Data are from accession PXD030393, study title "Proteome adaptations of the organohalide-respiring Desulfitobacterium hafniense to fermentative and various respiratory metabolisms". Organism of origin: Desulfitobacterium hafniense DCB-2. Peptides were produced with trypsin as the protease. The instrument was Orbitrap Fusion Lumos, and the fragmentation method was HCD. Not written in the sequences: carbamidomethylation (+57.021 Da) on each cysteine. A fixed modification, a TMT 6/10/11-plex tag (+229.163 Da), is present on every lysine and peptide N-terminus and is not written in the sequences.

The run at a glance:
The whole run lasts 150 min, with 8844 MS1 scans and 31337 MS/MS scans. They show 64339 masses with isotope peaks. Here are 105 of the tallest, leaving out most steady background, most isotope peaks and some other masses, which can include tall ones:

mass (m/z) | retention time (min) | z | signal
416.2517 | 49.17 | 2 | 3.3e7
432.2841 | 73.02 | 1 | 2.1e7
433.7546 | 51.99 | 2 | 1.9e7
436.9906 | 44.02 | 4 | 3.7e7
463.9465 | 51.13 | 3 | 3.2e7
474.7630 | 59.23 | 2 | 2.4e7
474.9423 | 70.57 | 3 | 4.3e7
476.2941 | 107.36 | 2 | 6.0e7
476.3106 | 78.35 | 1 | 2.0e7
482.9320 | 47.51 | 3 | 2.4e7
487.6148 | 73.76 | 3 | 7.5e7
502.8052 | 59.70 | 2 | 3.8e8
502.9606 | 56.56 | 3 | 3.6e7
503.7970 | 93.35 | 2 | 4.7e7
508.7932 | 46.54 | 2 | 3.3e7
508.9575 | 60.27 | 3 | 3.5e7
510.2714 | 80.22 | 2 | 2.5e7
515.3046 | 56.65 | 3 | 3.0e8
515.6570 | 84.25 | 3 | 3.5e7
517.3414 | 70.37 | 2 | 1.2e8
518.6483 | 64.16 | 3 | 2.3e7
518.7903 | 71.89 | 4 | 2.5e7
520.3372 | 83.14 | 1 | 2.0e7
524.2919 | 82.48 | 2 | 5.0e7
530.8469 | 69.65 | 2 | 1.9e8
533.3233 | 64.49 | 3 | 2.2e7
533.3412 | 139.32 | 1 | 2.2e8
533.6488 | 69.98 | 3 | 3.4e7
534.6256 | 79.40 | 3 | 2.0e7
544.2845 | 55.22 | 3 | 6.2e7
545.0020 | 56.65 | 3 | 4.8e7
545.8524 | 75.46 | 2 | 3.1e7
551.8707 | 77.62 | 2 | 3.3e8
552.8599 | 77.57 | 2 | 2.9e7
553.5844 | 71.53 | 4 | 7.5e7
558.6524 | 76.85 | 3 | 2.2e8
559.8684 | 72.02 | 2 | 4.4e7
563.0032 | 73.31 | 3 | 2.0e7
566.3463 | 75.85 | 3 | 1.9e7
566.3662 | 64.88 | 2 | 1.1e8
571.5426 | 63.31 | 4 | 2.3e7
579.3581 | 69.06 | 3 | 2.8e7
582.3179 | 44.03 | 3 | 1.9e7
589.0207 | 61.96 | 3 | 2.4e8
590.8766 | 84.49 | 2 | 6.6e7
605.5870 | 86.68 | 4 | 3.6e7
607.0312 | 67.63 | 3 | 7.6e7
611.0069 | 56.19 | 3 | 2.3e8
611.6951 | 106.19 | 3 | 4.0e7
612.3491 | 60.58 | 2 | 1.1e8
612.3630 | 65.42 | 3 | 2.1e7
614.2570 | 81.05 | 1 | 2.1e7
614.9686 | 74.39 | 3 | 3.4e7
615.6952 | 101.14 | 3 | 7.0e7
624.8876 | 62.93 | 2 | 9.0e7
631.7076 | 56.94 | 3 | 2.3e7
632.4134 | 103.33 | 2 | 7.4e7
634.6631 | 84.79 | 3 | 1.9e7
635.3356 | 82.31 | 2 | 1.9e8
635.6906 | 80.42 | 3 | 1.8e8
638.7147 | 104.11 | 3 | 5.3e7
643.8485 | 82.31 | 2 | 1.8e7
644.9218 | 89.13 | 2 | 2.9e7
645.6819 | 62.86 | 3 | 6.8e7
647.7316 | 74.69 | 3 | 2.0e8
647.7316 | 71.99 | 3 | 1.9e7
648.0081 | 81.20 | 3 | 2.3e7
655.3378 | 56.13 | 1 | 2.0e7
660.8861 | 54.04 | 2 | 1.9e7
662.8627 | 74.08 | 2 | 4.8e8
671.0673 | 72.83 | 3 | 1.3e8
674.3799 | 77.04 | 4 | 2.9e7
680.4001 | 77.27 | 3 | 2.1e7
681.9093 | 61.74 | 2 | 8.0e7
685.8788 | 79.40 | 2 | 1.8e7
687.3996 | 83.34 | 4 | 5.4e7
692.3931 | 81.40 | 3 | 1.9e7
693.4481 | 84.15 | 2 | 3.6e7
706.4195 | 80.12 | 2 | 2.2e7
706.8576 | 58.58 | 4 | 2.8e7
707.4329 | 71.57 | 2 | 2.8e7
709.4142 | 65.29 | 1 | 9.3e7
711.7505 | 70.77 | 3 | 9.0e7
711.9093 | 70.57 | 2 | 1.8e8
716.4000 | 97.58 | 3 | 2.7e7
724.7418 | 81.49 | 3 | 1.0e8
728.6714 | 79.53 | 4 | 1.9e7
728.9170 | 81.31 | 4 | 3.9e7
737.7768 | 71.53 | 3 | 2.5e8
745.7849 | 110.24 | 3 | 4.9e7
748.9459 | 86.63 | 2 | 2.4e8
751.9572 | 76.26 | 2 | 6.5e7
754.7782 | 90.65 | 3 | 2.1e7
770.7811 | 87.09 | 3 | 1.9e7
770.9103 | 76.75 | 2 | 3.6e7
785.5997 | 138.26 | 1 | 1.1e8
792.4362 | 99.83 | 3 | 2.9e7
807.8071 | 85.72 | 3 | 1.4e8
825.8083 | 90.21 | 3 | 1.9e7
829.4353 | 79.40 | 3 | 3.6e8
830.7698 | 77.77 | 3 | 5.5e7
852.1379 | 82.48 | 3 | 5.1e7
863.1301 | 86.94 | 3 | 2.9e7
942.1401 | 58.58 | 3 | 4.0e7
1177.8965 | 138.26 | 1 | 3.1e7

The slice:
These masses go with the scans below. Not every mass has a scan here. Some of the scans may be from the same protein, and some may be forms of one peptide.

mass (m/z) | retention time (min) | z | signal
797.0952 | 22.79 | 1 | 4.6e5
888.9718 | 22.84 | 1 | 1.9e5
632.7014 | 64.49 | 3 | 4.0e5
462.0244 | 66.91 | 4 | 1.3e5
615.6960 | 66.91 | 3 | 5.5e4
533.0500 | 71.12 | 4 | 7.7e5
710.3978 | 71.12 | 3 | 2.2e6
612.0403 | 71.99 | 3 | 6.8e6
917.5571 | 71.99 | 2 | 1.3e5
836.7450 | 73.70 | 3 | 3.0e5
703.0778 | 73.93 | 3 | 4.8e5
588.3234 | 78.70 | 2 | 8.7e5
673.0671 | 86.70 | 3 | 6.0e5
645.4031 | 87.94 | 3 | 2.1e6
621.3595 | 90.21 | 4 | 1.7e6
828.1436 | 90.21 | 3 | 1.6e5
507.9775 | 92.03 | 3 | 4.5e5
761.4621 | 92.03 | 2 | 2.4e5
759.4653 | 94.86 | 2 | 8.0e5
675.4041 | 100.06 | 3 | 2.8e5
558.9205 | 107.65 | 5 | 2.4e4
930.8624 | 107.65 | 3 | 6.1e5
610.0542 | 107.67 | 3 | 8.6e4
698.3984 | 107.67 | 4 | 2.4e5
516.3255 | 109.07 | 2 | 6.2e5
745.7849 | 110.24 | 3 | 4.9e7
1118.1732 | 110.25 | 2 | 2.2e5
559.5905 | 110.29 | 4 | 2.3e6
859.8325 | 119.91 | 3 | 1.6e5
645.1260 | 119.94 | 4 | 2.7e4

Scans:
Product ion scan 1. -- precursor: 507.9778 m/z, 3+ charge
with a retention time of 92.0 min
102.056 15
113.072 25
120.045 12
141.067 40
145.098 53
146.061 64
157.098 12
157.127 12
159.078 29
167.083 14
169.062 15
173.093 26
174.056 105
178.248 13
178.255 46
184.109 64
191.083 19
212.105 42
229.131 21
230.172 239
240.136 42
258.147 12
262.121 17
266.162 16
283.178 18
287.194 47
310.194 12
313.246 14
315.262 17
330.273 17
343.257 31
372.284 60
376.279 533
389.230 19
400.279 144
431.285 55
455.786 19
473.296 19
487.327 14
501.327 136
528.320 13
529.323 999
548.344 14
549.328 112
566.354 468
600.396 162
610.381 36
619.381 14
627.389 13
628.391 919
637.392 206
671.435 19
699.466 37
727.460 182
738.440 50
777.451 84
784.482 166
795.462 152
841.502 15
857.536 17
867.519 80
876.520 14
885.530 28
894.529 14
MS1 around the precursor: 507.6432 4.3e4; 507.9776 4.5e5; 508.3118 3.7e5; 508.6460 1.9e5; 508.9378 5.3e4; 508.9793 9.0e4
Rank 1: GIEVVGTAW[Trp->Kynurenin]K
Estimated probability: 0.90
Source protein: Corrinoid protein DSY3155 (DSY3155, Q24SP8)
Labelled peaks:
102.056 15 E immonium
113.072 25 ?
120.045 12 ?
141.067 40 GT-H2O internal
145.098 53 TA-CO internal
146.061 64 ?
157.098 12 VG internal
157.127 12 ?
159.078 29 GT internal
167.083 14 ?
169.062 15 ?
173.093 26 TA internal
174.056 105 ?
178.248 13 ?
178.255 46 ?
184.109 64 ?
191.083 19 ?
212.105 42 ?
229.131 21 ?
230.172 239 intact tag
240.136 42 VGT-H2O internal
258.147 12 VGT internal
262.121 17 AW[Trp->Kynurenin] internal
266.162 16 ?
283.178 18 ?
287.194 47 b1
310.194 12 ?
313.246 14 ?
315.262 17 ?
330.273 17 ?
343.257 31 ?
372.284 60 a2
376.279 533 y1
389.230 19 y5-H2O 2+
400.279 144 b2
431.285 55 ?
455.786 19 ?
473.296 19 ?
487.327 14 ?
501.327 136 a3
528.320 13 ?
529.323 999 b3
548.344 14 y2-H2O
549.328 112 y2-NH3
566.354 468 y2
600.396 162 a4
610.381 36 b4-H2O
619.381 14 y3-H2O
627.389 13 ?
628.391 919 b4
637.392 206 y3
671.435 19 ?
699.466 37 a5
727.460 182 b5
738.440 50 y4
777.451 84 y5-H2O
784.482 166 b6
795.462 152 y5
841.502 15 ?
857.536 17 a7
867.519 80 b7-H2O
876.520 14 y6-H2O
885.530 28 b7
894.529 14 y6

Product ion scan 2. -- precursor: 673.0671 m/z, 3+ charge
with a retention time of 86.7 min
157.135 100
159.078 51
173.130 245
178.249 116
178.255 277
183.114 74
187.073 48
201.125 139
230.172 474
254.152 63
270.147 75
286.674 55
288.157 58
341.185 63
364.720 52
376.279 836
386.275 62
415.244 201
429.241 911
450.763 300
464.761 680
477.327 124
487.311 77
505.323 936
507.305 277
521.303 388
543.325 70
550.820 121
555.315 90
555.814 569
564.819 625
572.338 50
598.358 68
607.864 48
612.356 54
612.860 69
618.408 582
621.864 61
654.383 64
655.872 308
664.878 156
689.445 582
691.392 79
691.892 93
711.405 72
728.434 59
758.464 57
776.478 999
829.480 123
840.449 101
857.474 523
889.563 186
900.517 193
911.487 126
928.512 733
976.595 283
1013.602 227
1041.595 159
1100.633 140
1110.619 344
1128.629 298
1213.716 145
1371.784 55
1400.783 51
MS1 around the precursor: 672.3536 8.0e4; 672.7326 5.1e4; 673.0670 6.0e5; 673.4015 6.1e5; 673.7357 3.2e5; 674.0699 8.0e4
Rank 1: RGEVGEAISISALEK
Estimated probability: 0.99
Source protein: FAD dependent oxidoreductase (Dhaf_3145, B8G1B5)
Labelled peaks:
157.135 100 ?
159.078 51 SA internal
173.130 245 IS-CO internal
178.249 116 ?
178.255 277 ?
183.114 74 IS-H2O internal
187.073 48 GE internal
201.125 139 IS internal
230.172 474 intact tag
254.152 63 ?
270.147 75 SIS-H2O internal
286.674 55 b3 2+
288.157 58 SIS internal
341.185 63 ?
364.720 52 b5 2+
376.279 836 y1
386.275 62 b1
415.244 201 ?
429.241 911 b6 2+
450.763 300 ?
464.761 680 b7 2+
477.327 124 ?
487.311 77 y2-H2O
505.323 936 y2
507.305 277 ?
521.303 388 b8 2+
543.325 70 ?
550.820 121 ?
555.315 90 b3-NH3
555.814 569 b9-H2O 2+
564.819 625 b9 2+
572.338 50 b3
598.358 68 ?
607.864 48 ?
612.356 54 b10-H2O 2+
612.860 69 b10-H2O 2+ 13C
618.408 582 y3
621.864 61 ?
654.383 64 b4-NH3
655.872 308 b11-H2O 2+
664.878 156 b11 2+
689.445 582 y4
691.392 79 b12-H2O 2+
691.892 93 b12-H2O 2+ 13C
711.405 72 b5-NH3
728.434 59 b5
758.464 57 y5-H2O
776.478 999 y5
829.480 123 a6
840.449 101 b6-NH3
857.474 523 b6
889.563 186 y6
900.517 193 a7
911.487 126 b7-NH3
928.512 733 b7
976.595 283 y7
1013.602 227 a8
1041.595 159 b8
1100.633 140 a9
1110.619 344 b9-H2O
1128.629 298 b9
1213.716 145 ?
1371.784 55 ?
1400.783 51 ?

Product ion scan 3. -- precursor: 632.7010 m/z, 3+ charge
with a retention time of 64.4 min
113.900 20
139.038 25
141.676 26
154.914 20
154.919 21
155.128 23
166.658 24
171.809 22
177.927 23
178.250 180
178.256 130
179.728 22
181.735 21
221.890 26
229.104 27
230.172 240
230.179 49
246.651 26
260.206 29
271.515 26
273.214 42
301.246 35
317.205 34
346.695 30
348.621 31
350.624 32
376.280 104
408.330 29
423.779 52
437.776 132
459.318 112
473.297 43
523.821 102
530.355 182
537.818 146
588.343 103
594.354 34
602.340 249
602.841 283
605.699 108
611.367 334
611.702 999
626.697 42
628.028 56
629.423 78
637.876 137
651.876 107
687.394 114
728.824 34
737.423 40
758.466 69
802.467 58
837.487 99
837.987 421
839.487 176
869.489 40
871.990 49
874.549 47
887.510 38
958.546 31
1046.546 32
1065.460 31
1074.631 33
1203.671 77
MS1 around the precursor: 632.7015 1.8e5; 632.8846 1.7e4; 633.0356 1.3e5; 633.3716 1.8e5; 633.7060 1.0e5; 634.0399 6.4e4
Rank 1: SKAEAEEVAM[Oxidation]K
Estimated probability: 0.99
Source protein: ABC transporter related (Dhaf_2298, B8FT95)
Labelled peaks:
113.900 20 ?
139.038 25 ?
141.676 26 ?
154.914 20 ?
154.919 21 ?
155.128 23 ?
166.658 24 ?
171.809 22 ?
177.927 23 ?
178.250 180 ?
178.256 130 ?
179.728 22 ?
181.735 21 ?
221.890 26 ?
229.104 27 ?
230.172 240 intact tag
230.179 49 ?
246.651 26 ?
260.206 29 ?
271.515 26 ?
273.214 42 ?
301.246 35 ?
317.205 34 b1
346.695 30 ?
348.621 31 ?
350.624 32 ?
376.280 104 y1
408.330 29 ?
423.779 52 ?
437.776 132 b4 2+
459.318 112 y2-CH4SO
473.297 43 b5 2+
523.821 102 ?
530.355 182 y3-CH4SO
537.818 146 b6 2+
588.343 103 ?
594.354 34 y3
602.340 249 b7 2+
602.841 283 b7 2+ 13C
605.699 108 ?
611.367 334 p-CH4SO 3+
611.702 999 ?
626.697 42 p-H2O 3+
628.028 56 ?
629.423 78 y4-CH4SO
637.876 137 ?
651.876 107 b8 2+
687.394 114 b9 2+
728.824 34 ?
737.423 40 ?
758.466 69 y5-CH4SO
802.467 58 ?
837.487 99 ?
837.987 421 ?
839.487 176 ?
869.489 40 ?
871.990 49 ?
874.549 47 b4
887.510 38 y6-CH4SO
958.546 31 y7-CH4SO
1046.546 32 ?
1065.460 31 ?
1074.631 33 b6
1203.671 77 b7

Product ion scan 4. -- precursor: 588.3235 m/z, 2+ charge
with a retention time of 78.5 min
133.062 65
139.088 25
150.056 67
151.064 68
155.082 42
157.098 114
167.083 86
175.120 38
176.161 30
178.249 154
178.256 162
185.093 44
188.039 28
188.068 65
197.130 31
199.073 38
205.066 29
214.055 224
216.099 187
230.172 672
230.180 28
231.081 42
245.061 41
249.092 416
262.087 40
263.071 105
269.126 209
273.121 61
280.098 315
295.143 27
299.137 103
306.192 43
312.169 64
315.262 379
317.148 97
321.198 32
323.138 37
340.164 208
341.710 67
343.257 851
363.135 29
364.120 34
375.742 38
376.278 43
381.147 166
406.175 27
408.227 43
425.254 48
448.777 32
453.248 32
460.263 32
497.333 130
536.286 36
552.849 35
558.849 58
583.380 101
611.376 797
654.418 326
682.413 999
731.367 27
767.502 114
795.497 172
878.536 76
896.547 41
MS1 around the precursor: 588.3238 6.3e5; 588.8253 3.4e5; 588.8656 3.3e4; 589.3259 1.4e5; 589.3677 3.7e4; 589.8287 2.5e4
Rank 1: IPGNAITM[Oxidation]N
Estimated probability: 0.99
Source protein: GreA/GreB family elongation factor (Dhaf_4883, B8G0E1)
Labelled peaks:
133.062 65 y1
139.088 25 ?
150.056 67 ?
151.064 68 ?
155.082 42 PG internal
157.098 114 ?
167.083 86 ?
175.120 38 ?
176.161 30 ?
178.249 154 ?
178.256 162 ?
185.093 44 ?
188.039 28 ?
188.068 65 ?
197.130 31 ?
199.073 38 ?
205.066 29 ?
214.055 224 ?
216.099 187 y2-CH4SO
230.172 672 intact tag
230.180 28 ?
231.081 42 TM[Oxidation]-H2O internal
245.061 41 ?
249.092 416 TM[Oxidation] internal
262.087 40 y2-H2O
263.071 105 y2-NH3
269.126 209 PGN internal
273.121 61 ?
280.098 315 y2
295.143 27 ?
299.137 103 ?
306.192 43 ?
312.169 64 ?
315.262 379 a1
317.148 97 y3-CH4SO
321.198 32 ?
323.138 37 ?
340.164 208 PGNA internal
341.710 67 ?
343.257 851 b1
363.135 29 y3-H2O
364.120 34 y3-NH3
375.742 38 ?
376.278 43 ?
381.147 166 y3
406.175 27 ?
408.227 43 ?
425.254 48 ?
448.777 32 ?
453.248 32 PGNAI internal
460.263 32 ?
497.333 130 b3
536.286 36 ?
552.849 35 ?
558.849 58 ?
583.380 101 a4
611.376 797 b4
654.418 326 a5
682.413 999 b5
731.367 27 ?
767.502 114 a6
795.497 172 b6
878.536 76 b7-H2O
896.547 41 b7

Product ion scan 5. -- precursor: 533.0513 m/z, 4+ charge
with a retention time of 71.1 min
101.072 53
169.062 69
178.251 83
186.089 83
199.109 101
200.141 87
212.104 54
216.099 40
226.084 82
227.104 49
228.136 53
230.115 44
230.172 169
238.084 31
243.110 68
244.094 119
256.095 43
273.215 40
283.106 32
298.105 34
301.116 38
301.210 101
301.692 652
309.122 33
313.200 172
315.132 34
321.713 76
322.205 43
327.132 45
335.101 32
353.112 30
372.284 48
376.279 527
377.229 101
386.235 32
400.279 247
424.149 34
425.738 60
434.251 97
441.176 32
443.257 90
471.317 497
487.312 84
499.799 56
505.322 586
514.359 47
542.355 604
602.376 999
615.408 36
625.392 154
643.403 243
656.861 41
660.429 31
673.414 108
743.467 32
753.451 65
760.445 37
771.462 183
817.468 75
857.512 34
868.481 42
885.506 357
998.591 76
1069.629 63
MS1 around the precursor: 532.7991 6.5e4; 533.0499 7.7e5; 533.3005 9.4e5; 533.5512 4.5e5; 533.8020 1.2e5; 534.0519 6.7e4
Rank 1: AVAATQNIANEGSAPEK
Estimated probability: 0.99
Source protein: Citrate transporter (Dhaf_1314, B8G252)
Labelled peaks:
101.072 53 Q immonium
169.062 69 ?
178.251 83 ?
186.089 83 AN internal
199.109 101 PE-CO internal
200.141 87 NI-CO internal
212.104 54 TQ-H2O internal
216.099 40 GSA internal
226.084 82 NE-H2O internal
227.104 49 PE internal
228.136 53 NI internal
230.115 44 TQ internal
230.172 169 intact tag
238.084 31 ?
243.110 68 QN internal
244.094 119 NE internal
256.095 43 ?
273.215 40 a1
283.106 32 NEG-H2O internal
298.105 34 ?
301.116 38 NEG internal
301.210 101 b1
301.692 652 y3 2+
309.122 33 ?
313.200 172 ?
315.132 34 ANE internal
321.713 76 ?
322.205 43 ?
327.132 45 ?
335.101 32 ?
353.112 30 ?
372.284 48 a2
376.279 527 y1
377.229 101 ?
386.235 32 ?
400.279 247 b2
424.149 34 ?
425.738 60 ?
434.251 97 ?
441.176 32 ?
443.257 90 ?
471.317 497 b3
487.312 84 y2-H2O
499.799 56 ?
505.322 586 y2
514.359 47 a4
542.355 604 b4
602.376 999 y3
615.408 36 a5
625.392 154 b5-H2O
643.403 243 b5
656.861 41 ?
660.429 31 ?
673.414 108 y4
743.467 32 a6
753.451 65 b6-H2O
760.445 37 y5
771.462 183 b6
817.468 75 y6
857.512 34 a7
868.481 42 b7-NH3
885.506 357 b7
998.591 76 b8
1069.629 63 b9

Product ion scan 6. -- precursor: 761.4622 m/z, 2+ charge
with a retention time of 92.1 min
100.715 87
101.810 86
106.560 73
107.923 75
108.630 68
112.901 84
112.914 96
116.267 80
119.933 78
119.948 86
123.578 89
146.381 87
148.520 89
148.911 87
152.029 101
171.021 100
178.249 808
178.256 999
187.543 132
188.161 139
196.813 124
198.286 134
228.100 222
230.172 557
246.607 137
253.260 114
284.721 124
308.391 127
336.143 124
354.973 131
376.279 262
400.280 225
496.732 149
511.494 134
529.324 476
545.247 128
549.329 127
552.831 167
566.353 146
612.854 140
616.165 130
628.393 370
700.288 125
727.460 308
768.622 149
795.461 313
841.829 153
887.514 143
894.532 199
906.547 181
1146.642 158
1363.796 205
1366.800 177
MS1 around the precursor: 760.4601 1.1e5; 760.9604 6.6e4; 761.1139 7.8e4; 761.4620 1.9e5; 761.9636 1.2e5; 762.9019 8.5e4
The same neutral mass as scan 1, at another charge and at about the same time. The peaks in common include scan 1's b2, b3, b4, b5, y1, y2, y5 and y6.
Rank 1: GIEVVGTAW[Trp->Kynurenin]K
Estimated probability: 0.90
Source protein: Corrinoid protein DSY3155 (DSY3155, Q24SP8)
Labelled peaks:
100.715 87 ?
101.810 86 ?
106.560 73 ?
107.923 75 ?
108.630 68 ?
112.901 84 ?
112.914 96 ?
116.267 80 ?
119.933 78 ?
119.948 86 ?
123.578 89 ?
146.381 87 ?
148.520 89 ?
148.911 87 ?
152.029 101 ?
171.021 100 ?
178.249 808 ?
178.256 999 ?
187.543 132 ?
188.161 139 ?
196.813 124 ?
198.286 134 ?
228.100 222 ?
230.172 557 intact tag
246.607 137 ?
253.260 114 ?
284.721 124 ?
308.391 127 ?
336.143 124 ?
354.973 131 ?
376.279 262 y1
400.280 225 b2
496.732 149 ?
511.494 134 ?
529.324 476 b3
545.247 128 ?
549.329 127 y2-NH3
552.831 167 ?
566.353 146 y2
612.854 140 ?
616.165 130 ?
628.393 370 b4
700.288 125 ?
727.460 308 b5
768.622 149 ?
795.461 313 y5
841.829 153 ?
887.514 143 ?
894.532 199 y6
906.547 181 ?
1146.642 158 b9
1363.796 205 ?
1366.800 177 ?

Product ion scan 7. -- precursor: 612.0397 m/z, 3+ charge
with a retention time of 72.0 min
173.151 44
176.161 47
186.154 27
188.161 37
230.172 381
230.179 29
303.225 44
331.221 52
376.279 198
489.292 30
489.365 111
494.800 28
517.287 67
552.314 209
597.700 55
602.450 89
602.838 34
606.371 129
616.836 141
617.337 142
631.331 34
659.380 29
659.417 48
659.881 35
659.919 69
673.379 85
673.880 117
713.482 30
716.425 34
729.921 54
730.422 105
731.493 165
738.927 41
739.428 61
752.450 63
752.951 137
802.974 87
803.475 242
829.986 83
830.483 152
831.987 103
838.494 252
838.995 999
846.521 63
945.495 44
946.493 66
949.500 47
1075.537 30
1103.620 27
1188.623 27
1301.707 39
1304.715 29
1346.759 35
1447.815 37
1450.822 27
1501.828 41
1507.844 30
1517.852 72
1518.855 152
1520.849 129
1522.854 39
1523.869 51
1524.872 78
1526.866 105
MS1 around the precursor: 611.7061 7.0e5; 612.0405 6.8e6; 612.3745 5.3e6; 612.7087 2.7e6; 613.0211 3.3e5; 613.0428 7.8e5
Rank 1: TGENKDELLK
Estimated probability: 0.99
Source protein: GTPase Era (era, B8FUL0)
Labelled peaks:
173.151 44 ?
176.161 47 ?
186.154 27 ?
188.161 37 ?
230.172 381 intact tag
230.179 29 ?
303.225 44 a1
331.221 52 b1
376.279 198 y1
489.292 30 a3
489.365 111 y2
494.800 28 b5 2+
517.287 67 b3
552.314 209 b6 2+
597.700 55 ?
602.450 89 y3
602.838 34 ?
606.371 129 p-NH3 3+
616.836 141 b7 2+
617.337 142 b7 2+ 13C
631.331 34 b4
659.380 29 ?
659.417 48 y7 2+
659.881 35 ?
659.919 69 y7 2+ 13C
673.379 85 b8 2+
673.880 117 b8 2+ 13C
713.482 30 y4-H2O
716.425 34 ?
729.921 54 b9 2+
730.422 105 ?
731.493 165 y4
738.927 41 ?
739.428 61 ?
752.450 63 y9 2+
752.951 137 ?
802.974 87 ?
803.475 242 ?
829.986 83 ?
830.483 152 ?
831.987 103 ?
838.494 252 ?
838.995 999 ?
846.521 63 y5
945.495 44 ?
946.493 66 ?
949.500 47 ?
1075.537 30 ?
1103.620 27 b6
1188.623 27 ?
1301.707 39 ?
1304.715 29 ?
1346.759 35 ?
1447.815 37 ?
1450.822 27 ?
1501.828 41 ?
1507.844 30 ?
1517.852 72 ?
1518.855 152 ?
1520.849 129 ?
1522.854 39 ?
1523.869 51 ?
1524.872 78 ?
1526.866 105 ?

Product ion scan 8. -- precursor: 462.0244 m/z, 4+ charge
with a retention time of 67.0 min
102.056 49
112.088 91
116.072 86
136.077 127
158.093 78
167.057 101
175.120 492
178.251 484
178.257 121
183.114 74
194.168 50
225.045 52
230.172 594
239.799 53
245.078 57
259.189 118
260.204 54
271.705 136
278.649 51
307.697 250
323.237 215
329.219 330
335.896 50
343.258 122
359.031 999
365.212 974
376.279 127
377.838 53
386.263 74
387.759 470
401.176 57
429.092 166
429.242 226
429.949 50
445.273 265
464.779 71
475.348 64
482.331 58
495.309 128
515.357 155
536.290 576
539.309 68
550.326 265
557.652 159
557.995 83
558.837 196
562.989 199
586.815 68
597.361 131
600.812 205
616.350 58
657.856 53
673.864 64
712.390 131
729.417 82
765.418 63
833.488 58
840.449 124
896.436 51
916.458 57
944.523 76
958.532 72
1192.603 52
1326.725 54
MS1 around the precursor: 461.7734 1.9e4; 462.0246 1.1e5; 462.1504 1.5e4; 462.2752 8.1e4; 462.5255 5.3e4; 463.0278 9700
Rank 1: LRDDQVDELKR
Estimated probability: 0.99
Source protein: Transcriptional repressor, CopY family (Dhaf_2098, B8FRZ6)
Labelled peaks:
102.056 49 E immonium
112.088 91 R-NH3 immonium
116.072 86 ?
136.077 127 ?
158.093 78 y1-NH3
167.057 101 ?
175.120 492 y1
178.251 484 ?
178.257 121 ?
183.114 74 ?
194.168 50 ?
225.045 52 ?
230.172 594 intact tag
239.799 53 ?
245.078 57 DE internal
259.189 118 ?
260.204 54 ?
271.705 136 ?
278.649 51 ?
307.697 250 b3 2+
323.237 215 y3 2+
329.219 330 ?
335.896 50 ?
343.258 122 b1
359.031 999 ?
365.212 974 b4 2+
376.279 127 ?
377.838 53 ?
386.263 74 ?
387.759 470 y4 2+
401.176 57 ?
429.092 166 ?
429.242 226 b5 2+
429.949 50 ?
445.273 265 y5 2+
464.779 71 ?
475.348 64 ?
482.331 58 b2-NH3
495.309 128 ?
515.357 155 y2-NH3
536.290 576 b7 2+
539.309 68 ?
550.326 265 y7-NH3 2+
557.652 159 ?
557.995 83 ?
558.837 196 y7 2+
562.989 199 ?
586.815 68 ?
597.361 131 b3-NH3
600.812 205 b8 2+
616.350 58 y8 2+
657.856 53 ?
673.864 64 y9 2+
712.390 131 b4-NH3
729.417 82 b4
765.418 63 ?
833.488 58 ?
840.449 124 b5-NH3
896.436 51 ?
916.458 57 ?
944.523 76 ?
958.532 72 ?
1192.603 52 ?
1326.725 54 ?

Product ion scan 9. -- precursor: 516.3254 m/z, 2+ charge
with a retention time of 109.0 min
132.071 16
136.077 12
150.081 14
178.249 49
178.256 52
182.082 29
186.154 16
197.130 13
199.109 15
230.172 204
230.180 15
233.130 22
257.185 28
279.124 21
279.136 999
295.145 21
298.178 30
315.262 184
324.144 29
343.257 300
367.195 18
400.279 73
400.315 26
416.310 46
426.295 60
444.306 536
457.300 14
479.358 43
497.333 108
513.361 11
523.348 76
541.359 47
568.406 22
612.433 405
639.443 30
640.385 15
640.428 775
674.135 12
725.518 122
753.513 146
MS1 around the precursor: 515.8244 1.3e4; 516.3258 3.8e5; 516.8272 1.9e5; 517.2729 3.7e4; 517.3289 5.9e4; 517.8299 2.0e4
Rank 1: ITPVIPY
Estimated probability: 0.98
Source protein: Ribose-phosphate pyrophosphokinase (prs, B8FY56)
Labelled peaks:
132.071 16 ?
136.077 12 Y immonium
150.081 14 ?
178.249 49 ?
178.256 52 ?
182.082 29 y1
186.154 16 ?
197.130 13 PV internal
199.109 15 TP internal
230.172 204 intact tag
230.180 15 ?
233.130 22 ?
257.185 28 ?
279.124 21 ?
279.136 999 y2
295.145 21 ?
298.178 30 TPV internal
315.262 184 a1
324.144 29 ?
343.257 300 b1
367.195 18 ?
400.279 73 ?
400.315 26 ?
416.310 46 a2
426.295 60 b2-H2O
444.306 536 b2
457.300 14 ?
479.358 43 ?
497.333 108 ?
513.361 11 a3
523.348 76 b3-H2O
541.359 47 b3
568.406 22 ?
612.433 405 a4
639.443 30 ?
640.385 15 ?
640.428 775 b4
674.135 12 ?
725.518 122 a5
753.513 146 b5

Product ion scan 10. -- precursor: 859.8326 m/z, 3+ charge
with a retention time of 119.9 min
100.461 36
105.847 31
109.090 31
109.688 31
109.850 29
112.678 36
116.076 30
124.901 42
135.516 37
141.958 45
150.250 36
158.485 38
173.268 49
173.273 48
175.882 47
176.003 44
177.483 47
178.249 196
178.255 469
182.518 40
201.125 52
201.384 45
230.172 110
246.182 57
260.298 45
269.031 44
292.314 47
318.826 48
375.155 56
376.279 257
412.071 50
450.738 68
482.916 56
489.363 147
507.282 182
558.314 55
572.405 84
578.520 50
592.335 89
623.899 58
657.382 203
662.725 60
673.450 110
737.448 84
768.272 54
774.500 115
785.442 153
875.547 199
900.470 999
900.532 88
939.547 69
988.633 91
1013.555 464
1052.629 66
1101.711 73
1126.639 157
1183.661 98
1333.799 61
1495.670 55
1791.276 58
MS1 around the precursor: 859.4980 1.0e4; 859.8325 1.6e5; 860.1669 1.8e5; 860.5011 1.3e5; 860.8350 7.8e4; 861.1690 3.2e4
Rank 1: AQEVGADIIGASALLTTTM[Oxidation]IK
Estimated probability: 0.99
Source protein: Corrinoid protein DSY3155 (DSY3155, Q24SP8)
Labelled peaks:
100.461 36 ?
105.847 31 ?
109.090 31 ?
109.688 31 ?
109.850 29 ?
112.678 36 ?
116.076 30 ?
124.901 42 ?
135.516 37 ?
141.958 45 ?
150.250 36 ?
158.485 38 ?
173.268 49 ?
173.273 48 ?
175.882 47 ?
176.003 44 ?
177.483 47 ?
178.249 196 ?
178.255 469 ?
182.518 40 ?
201.125 52 ?
201.384 45 ?
230.172 110 intact tag
246.182 57 ?
260.298 45 ?
269.031 44 ?
292.314 47 ?
318.826 48 ?
375.155 56 ?
376.279 257 y1
412.071 50 ?
450.738 68 ?
482.916 56 ?
489.363 147 y2
507.282 182 ?
558.314 55 b3
572.405 84 y3-CH4SO
578.520 50 ?
592.335 89 ?
623.899 58 ?
657.382 203 b4
662.725 60 ?
673.450 110 y4-CH4SO
737.448 84 y4
768.272 54 ?
774.500 115 y5-CH4SO
785.442 153 b6
875.547 199 y6-CH4SO
900.470 999 b7
900.532 88 ?
939.547 69 y6
988.633 91 y7-CH4SO
1013.555 464 b8
1052.629 66 y7
1101.711 73 y8-CH4SO
1126.639 157 b9
1183.661 98 b10
1333.799 61 ?
1495.670 55 ?
1791.276 58 ?

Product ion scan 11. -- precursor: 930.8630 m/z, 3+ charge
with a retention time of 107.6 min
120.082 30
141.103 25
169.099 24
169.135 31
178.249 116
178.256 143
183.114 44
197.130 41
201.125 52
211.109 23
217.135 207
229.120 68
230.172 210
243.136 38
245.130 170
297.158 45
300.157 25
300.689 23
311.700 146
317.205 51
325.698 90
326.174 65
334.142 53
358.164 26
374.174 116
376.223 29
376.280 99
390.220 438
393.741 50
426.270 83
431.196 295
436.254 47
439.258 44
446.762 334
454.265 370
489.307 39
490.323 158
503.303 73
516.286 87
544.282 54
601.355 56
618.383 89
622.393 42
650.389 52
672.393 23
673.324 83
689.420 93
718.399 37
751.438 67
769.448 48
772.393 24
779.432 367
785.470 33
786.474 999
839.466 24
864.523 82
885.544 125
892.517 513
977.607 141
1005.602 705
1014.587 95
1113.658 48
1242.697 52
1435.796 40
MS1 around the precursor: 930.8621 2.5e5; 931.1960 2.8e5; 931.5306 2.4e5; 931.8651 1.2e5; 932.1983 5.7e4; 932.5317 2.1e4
Rank 1: SHPVELIPFEGIEVEVPAQNK
Estimated probability: 0.99
Source protein: Large ribosomal subunit protein uL6 (rplF, B8G1Y1)
Labelled peaks:
120.082 30 F immonium
141.103 25 PA-CO internal
169.099 24 PA internal
169.135 31 PV-CO internal
178.249 116 ?
178.256 143 ?
183.114 44 ?
197.130 41 PV internal
201.125 52 VE-CO internal
211.109 23 VE-H2O internal
217.135 207 PF-CO internal
229.120 68 VE internal
230.172 210 intact tag
243.136 38 EL internal
245.130 170 PF internal
297.158 45 PAQ internal
300.157 25 EGI internal
300.689 23 ?
311.700 146 ?
317.205 51 b1
325.698 90 b4 2+
326.174 65 PVE internal
334.142 53 FEG internal
358.164 26 EVE internal
374.174 116 PFE internal
376.223 29 ?
376.280 99 y1
390.220 438 b5 2+
393.741 50 y5 2+
426.270 83 a2
431.196 295 PFEG internal
436.254 47 b2-H2O
439.258 44 PVEL internal
446.762 334 b6 2+
454.265 370 b2
489.307 39 ?
490.323 158 y2
503.303 73 b7 2+
516.286 87 ?
544.282 54 PFEGI internal
601.355 56 y3-NH3
618.383 89 y3
622.393 42 a4
650.389 52 b4
672.393 23 y4-NH3
673.324 83 PFEGIE internal
689.420 93 y4
718.399 37 b11 2+
751.438 67 a5
769.448 48 y5-NH3
772.393 24 ?
779.432 367 b5
785.470 33 ?
786.474 999 y5
839.466 24 b13 2+
864.523 82 a6
885.544 125 y6
892.517 513 b6
977.607 141 a7
1005.602 705 b7
1014.587 95 y7
1113.658 48 y8
1242.697 52 y9
1435.796 40 b11

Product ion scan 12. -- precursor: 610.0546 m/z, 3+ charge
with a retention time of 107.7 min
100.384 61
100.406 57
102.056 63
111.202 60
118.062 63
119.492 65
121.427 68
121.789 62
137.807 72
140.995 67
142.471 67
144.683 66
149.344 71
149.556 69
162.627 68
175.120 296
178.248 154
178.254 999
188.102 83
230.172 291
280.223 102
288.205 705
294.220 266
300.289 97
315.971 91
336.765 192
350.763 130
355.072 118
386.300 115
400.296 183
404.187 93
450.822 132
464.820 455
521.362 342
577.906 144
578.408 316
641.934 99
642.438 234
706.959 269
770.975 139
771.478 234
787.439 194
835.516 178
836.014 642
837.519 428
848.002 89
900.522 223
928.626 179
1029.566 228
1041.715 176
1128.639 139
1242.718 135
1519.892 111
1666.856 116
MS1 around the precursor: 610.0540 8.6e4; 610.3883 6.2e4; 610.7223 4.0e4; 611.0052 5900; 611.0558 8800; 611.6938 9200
Rank 1: KLVELIQEEIR
Estimated probability: 0.99
Source protein: DegV family protein (Dhaf_2746, B8FWG0)
Labelled peaks:
100.384 61 ?
100.406 57 ?
102.056 63 E immonium
111.202 60 ?
118.062 63 ?
119.492 65 ?
121.427 68 ?
121.789 62 ?
137.807 72 ?
140.995 67 ?
142.471 67 ?
144.683 66 ?
149.344 71 ?
149.556 69 ?
162.627 68 ?
175.120 296 y1
178.248 154 ?
178.254 999 ?
188.102 83 ?
230.172 291 intact tag
280.223 102 ?
288.205 705 y2
294.220 266 b1 2+
300.289 97 ?
315.971 91 ?
336.765 192 ?
350.763 130 b2 2+
355.072 118 ?
386.300 115 ?
400.296 183 b3 2+
404.187 93 ?
450.822 132 ?
464.820 455 b4 2+
521.362 342 b5 2+
577.906 144 b6 2+
578.408 316 ?
641.934 99 b7 2+
642.438 234 ?
706.959 269 ?
770.975 139 b9 2+
771.478 234 b9 2+ 13C
787.439 194 y6
835.516 178 ?
836.014 642 ?
837.519 428 ?
848.002 89 ?
900.522 223 y7
928.626 179 b4
1029.566 228 y8
1041.715 176 b5
1128.639 139 y9
1242.718 135 ?
1519.892 111 ?
1666.856 116 ?

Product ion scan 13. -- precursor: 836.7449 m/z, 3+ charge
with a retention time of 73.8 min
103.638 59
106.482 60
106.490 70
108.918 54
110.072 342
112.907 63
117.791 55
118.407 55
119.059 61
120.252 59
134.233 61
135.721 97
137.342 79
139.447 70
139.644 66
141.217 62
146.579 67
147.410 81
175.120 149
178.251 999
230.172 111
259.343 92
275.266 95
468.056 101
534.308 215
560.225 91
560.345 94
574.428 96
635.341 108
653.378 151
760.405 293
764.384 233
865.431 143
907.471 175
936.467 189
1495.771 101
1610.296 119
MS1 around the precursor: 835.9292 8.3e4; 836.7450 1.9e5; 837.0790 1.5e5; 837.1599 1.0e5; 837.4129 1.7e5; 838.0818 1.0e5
Rank 1: NYQETAPSGETGHFPEPVYR
Estimated probability: 0.90
Source protein: Prokaryotic membrane lipoprotein lipid attachment site profile (Dhaf_2543, B8FUF6)
Labelled peaks:
103.638 59 ?
106.482 60 ?
106.490 70 ?
108.918 54 ?
110.072 342 H immonium
112.907 63 ?
117.791 55 ?
118.407 55 ?
119.059 61 ?
120.252 59 ?
134.233 61 ?
135.721 97 ?
137.342 79 ?
139.447 70 ?
139.644 66 ?
141.217 62 ?
146.579 67 ?
147.410 81 ?
175.120 149 y1
178.251 999 ?
230.172 111 intact tag
259.343 92 ?
275.266 95 ?
468.056 101 ?
534.308 215 y4
560.225 91 ?
560.345 94 ?
574.428 96 ?
635.341 108 b3
653.378 151 ?
760.405 293 y6
764.384 233 b4
865.431 143 b5
907.471 175 y7
936.467 189 b6
1495.771 101 ?
1610.296 119 ?

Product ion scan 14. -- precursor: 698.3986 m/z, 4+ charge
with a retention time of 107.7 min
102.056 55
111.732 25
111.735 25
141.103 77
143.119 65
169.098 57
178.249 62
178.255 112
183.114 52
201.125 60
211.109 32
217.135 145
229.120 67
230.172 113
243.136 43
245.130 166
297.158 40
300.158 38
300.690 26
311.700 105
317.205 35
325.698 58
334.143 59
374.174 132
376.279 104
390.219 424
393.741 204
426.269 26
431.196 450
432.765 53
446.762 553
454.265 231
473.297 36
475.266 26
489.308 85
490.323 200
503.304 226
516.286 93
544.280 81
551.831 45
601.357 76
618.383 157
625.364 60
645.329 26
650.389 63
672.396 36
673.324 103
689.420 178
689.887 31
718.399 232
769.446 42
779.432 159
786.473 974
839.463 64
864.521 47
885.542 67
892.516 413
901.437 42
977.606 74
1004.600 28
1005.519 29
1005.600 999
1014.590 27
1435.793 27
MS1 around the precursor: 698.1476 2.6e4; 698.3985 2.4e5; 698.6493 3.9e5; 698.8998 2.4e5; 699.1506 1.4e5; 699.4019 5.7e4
Same neutral mass as scan 11, in a different charge state and at about the same time. Recurring here: scan 11's y1, y2, y3, y4, y5, y5 2+, y6 and y7.
Rank 1: SHPVELIPFEGIEVEVPAQNK
Estimated probability: 0.99
Source protein: Large ribosomal subunit protein uL6 (rplF, B8G1Y1)
Labelled peaks:
102.056 55 E immonium
111.732 25 ?
111.735 25 ?
141.103 77 PA-CO internal
143.119 65 ?
169.098 57 PA internal
178.249 62 ?
178.255 112 ?
183.114 52 ?
201.125 60 VE-CO internal
211.109 32 VE-H2O internal
217.135 145 PF-CO internal
229.120 67 VE internal
230.172 113 intact tag
243.136 43 EL internal
245.130 166 PF internal
297.158 40 PAQ internal
300.158 38 EGI internal
300.690 26 ?
311.700 105 ?
317.205 35 b1
325.698 58 b4 2+
334.143 59 FEG internal
374.174 132 PFE internal
376.279 104 y1
390.219 424 b5 2+
393.741 204 y5 2+
426.269 26 a2
431.196 450 PFEG internal
432.765 53 ?
446.762 553 b6 2+
454.265 231 b2
473.297 36 y2-NH3
475.266 26 ?
489.308 85 ?
490.323 200 y2
503.304 226 b7 2+
516.286 93 ?
544.280 81 PFEGI internal
551.831 45 b8 2+
601.357 76 y3-NH3
618.383 157 y3
625.364 60 b9 2+
645.329 26 ?
650.389 63 b4
672.396 36 y4-NH3
673.324 103 PFEGIE internal
689.420 178 y4
689.887 31 b10 2+
718.399 232 b11 2+
769.446 42 y5-NH3
779.432 159 b5
786.473 974 y5
839.463 64 b13 2+
864.521 47 a6
885.542 67 y6
892.516 413 b6
901.437 42 ?
977.606 74 a7
1004.600 28 ?
1005.519 29 ?
1005.600 999 b7
1014.590 27 y7
1435.793 27 b11

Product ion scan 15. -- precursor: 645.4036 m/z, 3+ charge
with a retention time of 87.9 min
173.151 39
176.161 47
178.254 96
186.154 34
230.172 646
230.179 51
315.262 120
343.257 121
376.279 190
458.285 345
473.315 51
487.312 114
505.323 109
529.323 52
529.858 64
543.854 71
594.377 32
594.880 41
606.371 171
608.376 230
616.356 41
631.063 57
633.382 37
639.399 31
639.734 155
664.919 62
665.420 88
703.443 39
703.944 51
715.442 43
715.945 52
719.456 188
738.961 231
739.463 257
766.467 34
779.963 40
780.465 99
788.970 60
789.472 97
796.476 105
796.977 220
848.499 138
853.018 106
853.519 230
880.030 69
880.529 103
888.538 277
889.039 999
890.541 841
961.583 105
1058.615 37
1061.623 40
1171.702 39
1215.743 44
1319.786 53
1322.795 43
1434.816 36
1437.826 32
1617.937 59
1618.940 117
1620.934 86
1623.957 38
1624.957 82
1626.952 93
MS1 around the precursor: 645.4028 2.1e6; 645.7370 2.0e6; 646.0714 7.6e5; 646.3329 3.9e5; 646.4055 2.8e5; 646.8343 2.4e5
Rank 1: IDASKLELTEK
Estimated probability: 0.99
Source protein: Small ribosomal subunit protein uS5 (rpsE, B8G1Y3)
Labelled peaks:
173.151 39 ?
176.161 47 ?
178.254 96 ?
186.154 34 ?
230.172 646 intact tag
230.179 51 ?
315.262 120 a1
343.257 121 b1
376.279 190 y1
458.285 345 b2
473.315 51 ?
487.312 114 b5 2+
505.323 109 y2
529.323 52 b3
529.858 64 ?
543.854 71 b6 2+
594.377 32 ?
594.880 41 ?
606.371 171 y3
608.376 230 b7 2+
616.356 41 b4
631.063 57 ?
633.382 37 ?
639.399 31 p-H2O 3+
639.734 155 p-NH3 3+
664.919 62 b8 2+
665.420 88 b8 2+ 13C
703.443 39 y8 2+
703.944 51 y8 2+ 13C
715.442 43 b9 2+
715.945 52 b9 2+ 13C
719.456 188 y4
738.961 231 y9 2+
739.463 257 y9 2+ 13C
766.467 34 ?
779.963 40 b10 2+
780.465 99 ?
788.970 60 ?
789.472 97 ?
796.476 105 y10 2+
796.977 220 ?
848.499 138 y5
853.018 106 ?
853.519 230 ?
880.030 69 ?
880.529 103 ?
888.538 277 ?
889.039 999 ?
890.541 841 ?
961.583 105 y6
1058.615 37 ?
1061.623 40 ?
1171.702 39 ?
1215.743 44 b7
1319.786 53 ?
1322.795 43 ?
1434.816 36 ?
1437.826 32 ?
1617.937 59 ?
1618.940 117 ?
1620.934 86 ?
1623.957 38 ?
1624.957 82 ?
1626.952 93 ?

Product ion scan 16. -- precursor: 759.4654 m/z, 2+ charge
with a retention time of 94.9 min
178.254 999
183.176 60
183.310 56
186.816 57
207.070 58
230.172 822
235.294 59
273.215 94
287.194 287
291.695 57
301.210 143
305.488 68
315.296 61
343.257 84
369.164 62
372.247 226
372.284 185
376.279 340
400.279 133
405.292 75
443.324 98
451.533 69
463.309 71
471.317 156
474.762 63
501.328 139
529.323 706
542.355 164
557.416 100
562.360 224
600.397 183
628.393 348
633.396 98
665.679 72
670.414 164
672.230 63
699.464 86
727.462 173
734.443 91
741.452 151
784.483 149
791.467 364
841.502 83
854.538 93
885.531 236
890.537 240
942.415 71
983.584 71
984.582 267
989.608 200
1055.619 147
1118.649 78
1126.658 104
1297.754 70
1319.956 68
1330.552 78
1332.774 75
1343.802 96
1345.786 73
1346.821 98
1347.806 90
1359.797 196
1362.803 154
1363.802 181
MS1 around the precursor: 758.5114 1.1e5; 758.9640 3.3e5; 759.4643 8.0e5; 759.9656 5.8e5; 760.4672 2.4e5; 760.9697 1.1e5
Compared with scan 6, this peptide measures about 3.99 Da lighter. Shared peaks include scan 6's b2, b3, b4, b5 and y1. Shifted by that mass: that scan's y2 to 562.360, y5 to 791.467, y6 to 890.537.
Rank 1: GIEVVGTAWK
Estimated probability: 0.99
Source protein: Corrinoid protein DSY3155 (DSY3155, Q24SP8)
Labelled peaks:
178.254 999 ?
183.176 60 ?
183.310 56 ?
186.816 57 ?
207.070 58 ?
230.172 822 intact tag
235.294 59 ?
273.215 94 ?
287.194 287 b1
291.695 57 ?
301.210 143 ?
305.488 68 ?
315.296 61 ?
343.257 84 ?
369.164 62 ?
372.247 226 ?
372.284 185 a2
376.279 340 y1
400.279 133 b2
405.292 75 ?
443.324 98 ?
451.533 69 ?
463.309 71 ?
471.317 156 ?
474.762 63 ?
501.328 139 a3
529.323 706 b3
542.355 164 ?
557.416 100 ?
562.360 224 y2
600.397 183 a4
628.393 348 b4
633.396 98 y3
665.679 72 ?
670.414 164 ?
672.230 63 ?
699.464 86 a5
727.462 173 b5
734.443 91 y4
741.452 151 ?
784.483 149 b6
791.467 364 y5
841.502 83 ?
854.538 93 ?
885.531 236 b7
890.537 240 y6
942.415 71 ?
983.584 71 ?
984.582 267 ?
989.608 200 y7
1055.619 147 ?
1118.649 78 y8
1126.658 104 ?
1297.754 70 ?
1319.956 68 ?
1330.552 78 ?
1332.774 75 ?
1343.802 96 ?
1345.786 73 ?
1346.821 98 ?
1347.806 90 ?
1359.797 196 ?
1362.803 154 ?
1363.802 181 ?

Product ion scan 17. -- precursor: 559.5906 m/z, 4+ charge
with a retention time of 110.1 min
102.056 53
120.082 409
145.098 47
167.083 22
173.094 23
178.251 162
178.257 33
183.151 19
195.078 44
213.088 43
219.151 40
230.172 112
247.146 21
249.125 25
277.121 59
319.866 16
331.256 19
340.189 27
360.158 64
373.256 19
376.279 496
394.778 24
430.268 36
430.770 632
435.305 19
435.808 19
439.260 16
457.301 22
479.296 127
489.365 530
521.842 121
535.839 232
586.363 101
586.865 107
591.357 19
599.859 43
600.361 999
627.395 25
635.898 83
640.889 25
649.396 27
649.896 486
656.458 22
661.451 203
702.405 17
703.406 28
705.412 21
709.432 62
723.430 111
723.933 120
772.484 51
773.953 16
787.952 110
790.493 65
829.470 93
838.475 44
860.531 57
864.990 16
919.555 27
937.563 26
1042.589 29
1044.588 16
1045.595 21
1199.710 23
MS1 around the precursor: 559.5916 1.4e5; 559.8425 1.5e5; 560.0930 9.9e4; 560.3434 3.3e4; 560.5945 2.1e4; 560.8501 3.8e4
Rank 1: TGKDPIEVFETALK
Estimated probability: 0.99
Source protein: Small ribosomal subunit protein uS7 (rpsG, B8G1W2)
Labelled peaks:
102.056 53 E immonium
120.082 409 F immonium
145.098 47 TA-CO internal
167.083 22 ?
173.094 23 TA internal
178.251 162 ?
178.257 33 ?
183.151 19 ?
195.078 44 ?
213.088 43 DP internal
219.151 40 VF-CO internal
230.172 112 intact tag
247.146 21 VF internal
249.125 25 FE-CO internal
277.121 59 FE internal
319.866 16 ?
331.256 19 ?
340.189 27 PIE internal
360.158 64 ?
373.256 19 b3 2+
376.279 496 y1
394.778 24 ?
430.268 36 ?
430.770 632 b4 2+
435.305 19 ?
435.808 19 ?
439.260 16 PIEV internal
457.301 22 ?
479.296 127 b5 2+
489.365 530 y2
521.842 121 ?
535.839 232 b6 2+
586.363 101 ?
586.865 107 ?
591.357 19 b7-H2O 2+
599.859 43 ?
600.361 999 b7 2+
627.395 25 ?
635.898 83 ?
640.889 25 b8-H2O 2+
649.396 27 ?
649.896 486 b8 2+
656.458 22 ?
661.451 203 y4
702.405 17 ?
703.406 28 ?
705.412 21 ?
709.432 62 ?
723.430 111 b9 2+
723.933 120 b9 2+ 13C
772.484 51 y5-H2O
773.953 16 ?
787.952 110 b10 2+
790.493 65 y5
829.470 93 b11-H2O 2+
838.475 44 b11 2+
860.531 57 b4
864.990 16 b12-H2O 2+
919.555 27 y6-H2O
937.563 26 y6
1042.589 29 ?
1044.588 16 ?
1045.595 21 ?
1199.710 23 b7

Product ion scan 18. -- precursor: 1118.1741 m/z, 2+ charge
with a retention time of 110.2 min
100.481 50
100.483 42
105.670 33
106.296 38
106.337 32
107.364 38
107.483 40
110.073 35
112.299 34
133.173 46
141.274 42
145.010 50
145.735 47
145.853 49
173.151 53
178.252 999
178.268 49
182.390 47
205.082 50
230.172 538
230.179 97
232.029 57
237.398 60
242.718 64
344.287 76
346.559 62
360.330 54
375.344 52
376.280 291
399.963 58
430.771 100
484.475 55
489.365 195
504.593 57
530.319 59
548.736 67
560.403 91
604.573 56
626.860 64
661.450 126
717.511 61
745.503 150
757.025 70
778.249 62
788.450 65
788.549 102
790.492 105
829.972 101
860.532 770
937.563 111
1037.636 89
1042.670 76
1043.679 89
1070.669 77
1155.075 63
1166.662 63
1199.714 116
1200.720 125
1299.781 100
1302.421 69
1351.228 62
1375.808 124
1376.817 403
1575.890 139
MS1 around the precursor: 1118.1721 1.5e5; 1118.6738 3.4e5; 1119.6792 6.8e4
Same neutral mass as scan 17, in a different charge state and at about the same time. Recurring here: that scan's b4, b7, y1, y2, y4, y5 and y6.
Rank 1: TGKDPIEVFETALK
Estimated probability: 0.99
Source protein: Small ribosomal subunit protein uS7 (rpsG, B8G1W2)
Labelled peaks:
100.481 50 ?
100.483 42 ?
105.670 33 ?
106.296 38 ?
106.337 32 ?
107.364 38 ?
107.483 40 ?
110.073 35 ?
112.299 34 ?
133.173 46 ?
141.274 42 ?
145.010 50 ?
145.735 47 ?
145.853 49 ?
173.151 53 ?
178.252 999 ?
178.268 49 ?
182.390 47 ?
205.082 50 ?
230.172 538 intact tag
230.179 97 ?
232.029 57 ?
237.398 60 ?
242.718 64 ?
344.287 76 ?
346.559 62 ?
360.330 54 ?
375.344 52 ?
376.280 291 y1
399.963 58 ?
430.771 100 ?
484.475 55 ?
489.365 195 y2
504.593 57 ?
530.319 59 GKD internal
548.736 67 ?
560.403 91 y3
604.573 56 ?
626.860 64 ?
661.450 126 y4
717.511 61 a3
745.503 150 b3
757.025 70 ?
778.249 62 ?
788.450 65 ?
788.549 102 ?
790.492 105 y5
829.972 101 ?
860.532 770 b4
937.563 111 y6
1037.636 89 ?
1042.670 76 a6
1043.679 89 a6 13C
1070.669 77 b6
1155.075 63 ?
1166.662 63 ?
1199.714 116 b7
1200.720 125 b7 13C
1299.781 100 ?
1302.421 69 ?
1351.228 62 ?
1375.808 124 y10
1376.817 403 ?
1575.890 139 ?

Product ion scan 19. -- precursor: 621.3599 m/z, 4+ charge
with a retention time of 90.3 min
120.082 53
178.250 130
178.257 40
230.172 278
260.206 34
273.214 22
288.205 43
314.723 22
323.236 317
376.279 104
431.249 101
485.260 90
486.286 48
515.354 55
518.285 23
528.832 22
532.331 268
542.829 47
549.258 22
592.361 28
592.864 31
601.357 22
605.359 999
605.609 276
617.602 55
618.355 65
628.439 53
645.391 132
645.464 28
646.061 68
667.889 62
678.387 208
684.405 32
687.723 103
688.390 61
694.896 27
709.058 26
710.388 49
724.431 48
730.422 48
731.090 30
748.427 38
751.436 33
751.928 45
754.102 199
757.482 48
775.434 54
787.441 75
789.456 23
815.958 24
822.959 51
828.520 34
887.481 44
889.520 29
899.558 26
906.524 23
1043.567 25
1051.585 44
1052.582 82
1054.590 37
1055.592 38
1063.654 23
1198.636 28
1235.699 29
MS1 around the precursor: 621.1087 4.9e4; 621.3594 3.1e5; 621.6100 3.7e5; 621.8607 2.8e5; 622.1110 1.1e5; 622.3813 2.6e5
Rank 1: GM[Oxidation]DKELVGDFAAEIRK
Estimated probability: 0.99
Source protein: Large ribosomal subunit protein uL6 (rplF, B8G1Y1)
Labelled peaks:
120.082 53 F immonium
178.250 130 ?
178.257 40 ?
230.172 278 intact tag
260.206 34 ?
273.214 22 ?
288.205 43 ?
314.723 22 y3-NH3 2+
323.236 317 y3 2+
376.279 104 y1
431.249 101 ?
485.260 90 b3-CH4SO
486.286 48 ?
515.354 55 y2-NH3
518.285 23 b5 2+
528.832 22 ?
532.331 268 y7 2+
542.829 47 ?
549.258 22 b3
592.361 28 ?
592.864 31 ?
601.357 22 ?
605.359 999 p-CH4SO 4+
605.609 276 p-CH4SO 4+ 13C
617.602 55 ?
618.355 65 y9 2+
628.439 53 y3-NH3
645.391 132 y13 3+
645.464 28 y3
646.061 68 ?
667.889 62 y10 2+
678.387 208 ?
684.405 32 ?
687.723 103 ?
688.390 61 ?
694.896 27 ?
709.058 26 ?
710.388 49 b9 2+
724.431 48 y11 2+
730.422 48 ?
731.090 30 ?
748.427 38 ?
751.436 33 ?
751.928 45 ?
754.102 199 ?
757.482 48 y4-NH3
775.434 54 ?
787.441 75 ?
789.456 23 ?
815.958 24 ?
822.959 51 ?
828.520 34 y5-NH3
887.481 44 ?
889.520 29 ?
899.558 26 y6-NH3
906.524 23 b4
1043.567 25 ?
1051.585 44 ?
1052.582 82 ?
1054.590 37 ?
1055.592 38 ?
1063.654 23 y7
1198.636 28 ?
1235.699 29 y9

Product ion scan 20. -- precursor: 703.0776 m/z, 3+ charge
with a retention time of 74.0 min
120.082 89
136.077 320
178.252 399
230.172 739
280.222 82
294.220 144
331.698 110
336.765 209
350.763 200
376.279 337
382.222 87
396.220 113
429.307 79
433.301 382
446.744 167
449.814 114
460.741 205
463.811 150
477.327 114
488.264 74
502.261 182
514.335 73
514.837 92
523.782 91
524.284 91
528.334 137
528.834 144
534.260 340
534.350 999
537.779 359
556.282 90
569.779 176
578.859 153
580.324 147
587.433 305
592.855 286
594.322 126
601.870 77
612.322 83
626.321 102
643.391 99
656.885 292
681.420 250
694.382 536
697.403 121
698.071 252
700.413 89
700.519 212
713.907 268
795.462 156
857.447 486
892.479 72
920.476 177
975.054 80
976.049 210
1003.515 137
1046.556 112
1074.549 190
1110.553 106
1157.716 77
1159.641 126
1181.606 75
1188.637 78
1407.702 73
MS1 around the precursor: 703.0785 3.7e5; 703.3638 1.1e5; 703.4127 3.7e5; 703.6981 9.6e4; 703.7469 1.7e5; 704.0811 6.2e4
Rank 1: KIPEEEQNFTGK
Estimated probability: 0.99
Source protein: DNA 3'-5' helicase (Dhaf_0673, B8FVV2)
Labelled peaks:
120.082 89 F immonium
136.077 320 ?
178.252 399 ?
230.172 739 intact tag
280.222 82 ?
294.220 144 b1 2+
331.698 110 ?
336.765 209 ?
350.763 200 b2 2+
376.279 337 y1
382.222 87 ?
396.220 113 ?
429.307 79 ?
433.301 382 y2
446.744 167 ?
449.814 114 ?
460.741 205 ?
463.811 150 b4 2+
477.327 114 ?
488.264 74 ?
502.261 182 ?
514.335 73 ?
514.837 92 ?
523.782 91 ?
524.284 91 ?
528.334 137 b5 2+
528.834 144 b5 2+ 13C
534.260 340 ?
534.350 999 y3
537.779 359 ?
556.282 90 ?
569.779 176 ?
578.859 153 ?
580.324 147 ?
587.433 305 b1
592.855 286 b6 2+
594.322 126 ?
601.870 77 ?
612.322 83 ?
626.321 102 ?
643.391 99 ?
656.885 292 b7 2+
681.420 250 y4
694.382 536 ?
697.403 121 p-NH3 3+
698.071 252 ?
700.413 89 ?
700.519 212 b2
713.907 268 b8 2+
795.462 156 y5
857.447 486 ?
892.479 72 ?
920.476 177 ?
975.054 80 ?
976.049 210 ?
1003.515 137 ?
1046.556 112 ?
1074.549 190 ?
1110.553 106 ?
1157.716 77 ?
1159.641 126 ?
1181.606 75 y8
1188.637 78 ?
1407.702 73 y10

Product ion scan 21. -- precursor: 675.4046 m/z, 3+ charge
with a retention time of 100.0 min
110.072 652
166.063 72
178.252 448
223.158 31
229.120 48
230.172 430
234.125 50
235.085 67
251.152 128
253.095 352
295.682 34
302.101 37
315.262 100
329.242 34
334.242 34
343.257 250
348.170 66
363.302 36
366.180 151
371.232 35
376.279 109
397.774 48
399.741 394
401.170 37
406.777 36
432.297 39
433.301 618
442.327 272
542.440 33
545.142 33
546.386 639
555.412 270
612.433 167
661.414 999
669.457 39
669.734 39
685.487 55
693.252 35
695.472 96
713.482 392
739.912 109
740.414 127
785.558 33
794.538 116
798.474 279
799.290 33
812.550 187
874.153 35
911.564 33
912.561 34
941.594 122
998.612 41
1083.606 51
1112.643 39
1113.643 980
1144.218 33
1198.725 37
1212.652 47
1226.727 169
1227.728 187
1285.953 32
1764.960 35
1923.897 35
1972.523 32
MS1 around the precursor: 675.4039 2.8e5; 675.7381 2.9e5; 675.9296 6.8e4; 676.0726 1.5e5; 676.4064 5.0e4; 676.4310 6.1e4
Rank 1: IVLGTVEGDIHDIGK
Estimated probability: 0.80
Other contenders: IVLGTVEGDLHDIGK 0.15
These differ only by I and L, which have the same mass.
Source protein: Corrinoid protein DSY3155 (DSY3155, Q24SP8)
Labelled peaks, assuming the first:
110.072 652 H immonium
166.063 72 ?
178.252 448 ?
223.158 31 IH-CO internal
229.120 48 VE internal
230.172 430 intact tag
234.125 50 ?
235.085 67 ?
251.152 128 IH internal
253.095 352 HD internal
295.682 34 ?
302.101 37 EGD internal
315.262 100 a1
329.242 34 ?
334.242 34 ?
343.257 250 b1
348.170 66 ?
363.302 36 ?
366.180 151 DIH internal
371.232 35 VLGT internal
376.279 109 y1
397.774 48 ?
399.741 394 y5 2+
401.170 37 VEGD internal
406.777 36 ?
432.297 39 ?
433.301 618 y2
442.327 272 b2
542.440 33 ?
545.142 33 ?
546.386 639 y3
555.412 270 b3
612.433 167 b4
661.414 999 y4
669.457 39 ?
669.734 39 p-NH3 3+
685.487 55 a5
693.252 35 ?
695.472 96 b5-H2O
713.482 392 b5
739.912 109 b12 2+
740.414 127 b12 2+ 13C
785.558 33 ?
794.538 116 b6-H2O
798.474 279 y5
799.290 33 ?
812.550 187 b6
874.153 35 ?
911.564 33 y6
912.561 34 y6 13C
941.594 122 b7
998.612 41 b8
1083.606 51 y8
1112.643 39 ?
1113.643 980 b9
1144.218 33 ?
1198.725 37 ?
1212.652 47 y9
1226.727 169 b10
1227.728 187 b10 13C
1285.953 32 ?
1764.960 35 ?
1923.897 35 ?
1972.523 32 ?

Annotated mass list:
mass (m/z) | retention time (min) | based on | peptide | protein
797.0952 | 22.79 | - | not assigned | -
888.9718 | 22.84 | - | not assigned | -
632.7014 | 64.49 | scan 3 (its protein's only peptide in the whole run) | SKAEAEEVAM[Oxidation]K | ABC transporter related (B8FT95) (rests on one peptide)
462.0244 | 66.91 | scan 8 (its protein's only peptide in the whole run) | LRDDQVDELKR | Transcriptional repressor, CopY family (B8FRZ6) (rests on one peptide)
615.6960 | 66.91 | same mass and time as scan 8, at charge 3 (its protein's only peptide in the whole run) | LRDDQVDELKR | Transcriptional repressor, CopY family (B8FRZ6) (rests on one peptide)
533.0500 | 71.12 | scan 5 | AVAATQNIANEGSAPEK | Citrate transporter (B8G252)
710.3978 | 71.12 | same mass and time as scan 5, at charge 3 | AVAATQNIANEGSAPEK | Citrate transporter (B8G252)
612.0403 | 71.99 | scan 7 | TGENKDELLK | era
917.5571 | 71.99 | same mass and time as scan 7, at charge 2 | TGENKDELLK | era
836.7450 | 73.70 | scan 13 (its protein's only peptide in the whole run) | NYQETAPSGETGHFPEPVYR | Prokaryotic membrane lipoprotein lipid attachment site profile (B8FUF6) (rests on one peptide)
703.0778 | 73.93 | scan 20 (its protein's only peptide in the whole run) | KIPEEEQNFTGK | DNA 3'-5' helicase (B8FVV2) (rests on one peptide)
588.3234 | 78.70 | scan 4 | IPGNAITM[Oxidation]N | GreA/GreB family elongation factor (B8G0E1)
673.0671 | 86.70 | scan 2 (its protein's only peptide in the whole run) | RGEVGEAISISALEK | FAD dependent oxidoreductase (B8G1B5) (rests on one peptide)
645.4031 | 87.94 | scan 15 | IDASKLELTEK | rpsE
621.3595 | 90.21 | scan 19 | GM[Oxidation]DKELVGDFAAEIRK | rplF
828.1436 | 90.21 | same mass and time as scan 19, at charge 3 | GM[Oxidation]DKELVGDFAAEIRK | rplF
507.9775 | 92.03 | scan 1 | GIEVVGTAW[Trp->Kynurenin]K | DSY3155
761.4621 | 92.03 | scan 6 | GIEVVGTAW[Trp->Kynurenin]K | DSY3155
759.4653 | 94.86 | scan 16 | GIEVVGTAWK | DSY3155
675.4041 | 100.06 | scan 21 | IVLGTVEGDIHDIGK (I or L uncertain) | DSY3155
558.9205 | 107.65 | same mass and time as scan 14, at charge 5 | SHPVELIPFEGIEVEVPAQNK | rplF
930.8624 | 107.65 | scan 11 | SHPVELIPFEGIEVEVPAQNK | rplF
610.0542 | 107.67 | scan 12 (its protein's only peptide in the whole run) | KLVELIQEEIR | DegV family protein (B8FWG0) (rests on one peptide)
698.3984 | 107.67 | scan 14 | SHPVELIPFEGIEVEVPAQNK | rplF
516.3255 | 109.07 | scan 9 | ITPVIPY | prs
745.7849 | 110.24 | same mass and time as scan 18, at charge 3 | TGKDPIEVFETALK | rpsG
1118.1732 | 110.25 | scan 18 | TGKDPIEVFETALK | rpsG
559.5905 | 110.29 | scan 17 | TGKDPIEVFETALK | rpsG
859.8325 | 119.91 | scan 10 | AQEVGADIIGASALLTTTM[Oxidation]IK | DSY3155
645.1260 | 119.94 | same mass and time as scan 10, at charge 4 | AQEVGADIIGASALLTTTM[Oxidation]IK | DSY3155

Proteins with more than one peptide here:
- Scans 1, 6, 10, 16 and 21: 3 peptides of Corrinoid protein DSY3155 (DSY3155, Q24SP8). These scans cover residues 46-55, 96-110 and 140-160 of its 216 residues.
- Scans 11, 14 and 19: 2 peptides of Large ribosomal subunit protein uL6 (rplF, B8G1Y1). These scans cover residues 110-130 and 135-150 of its 184 residues.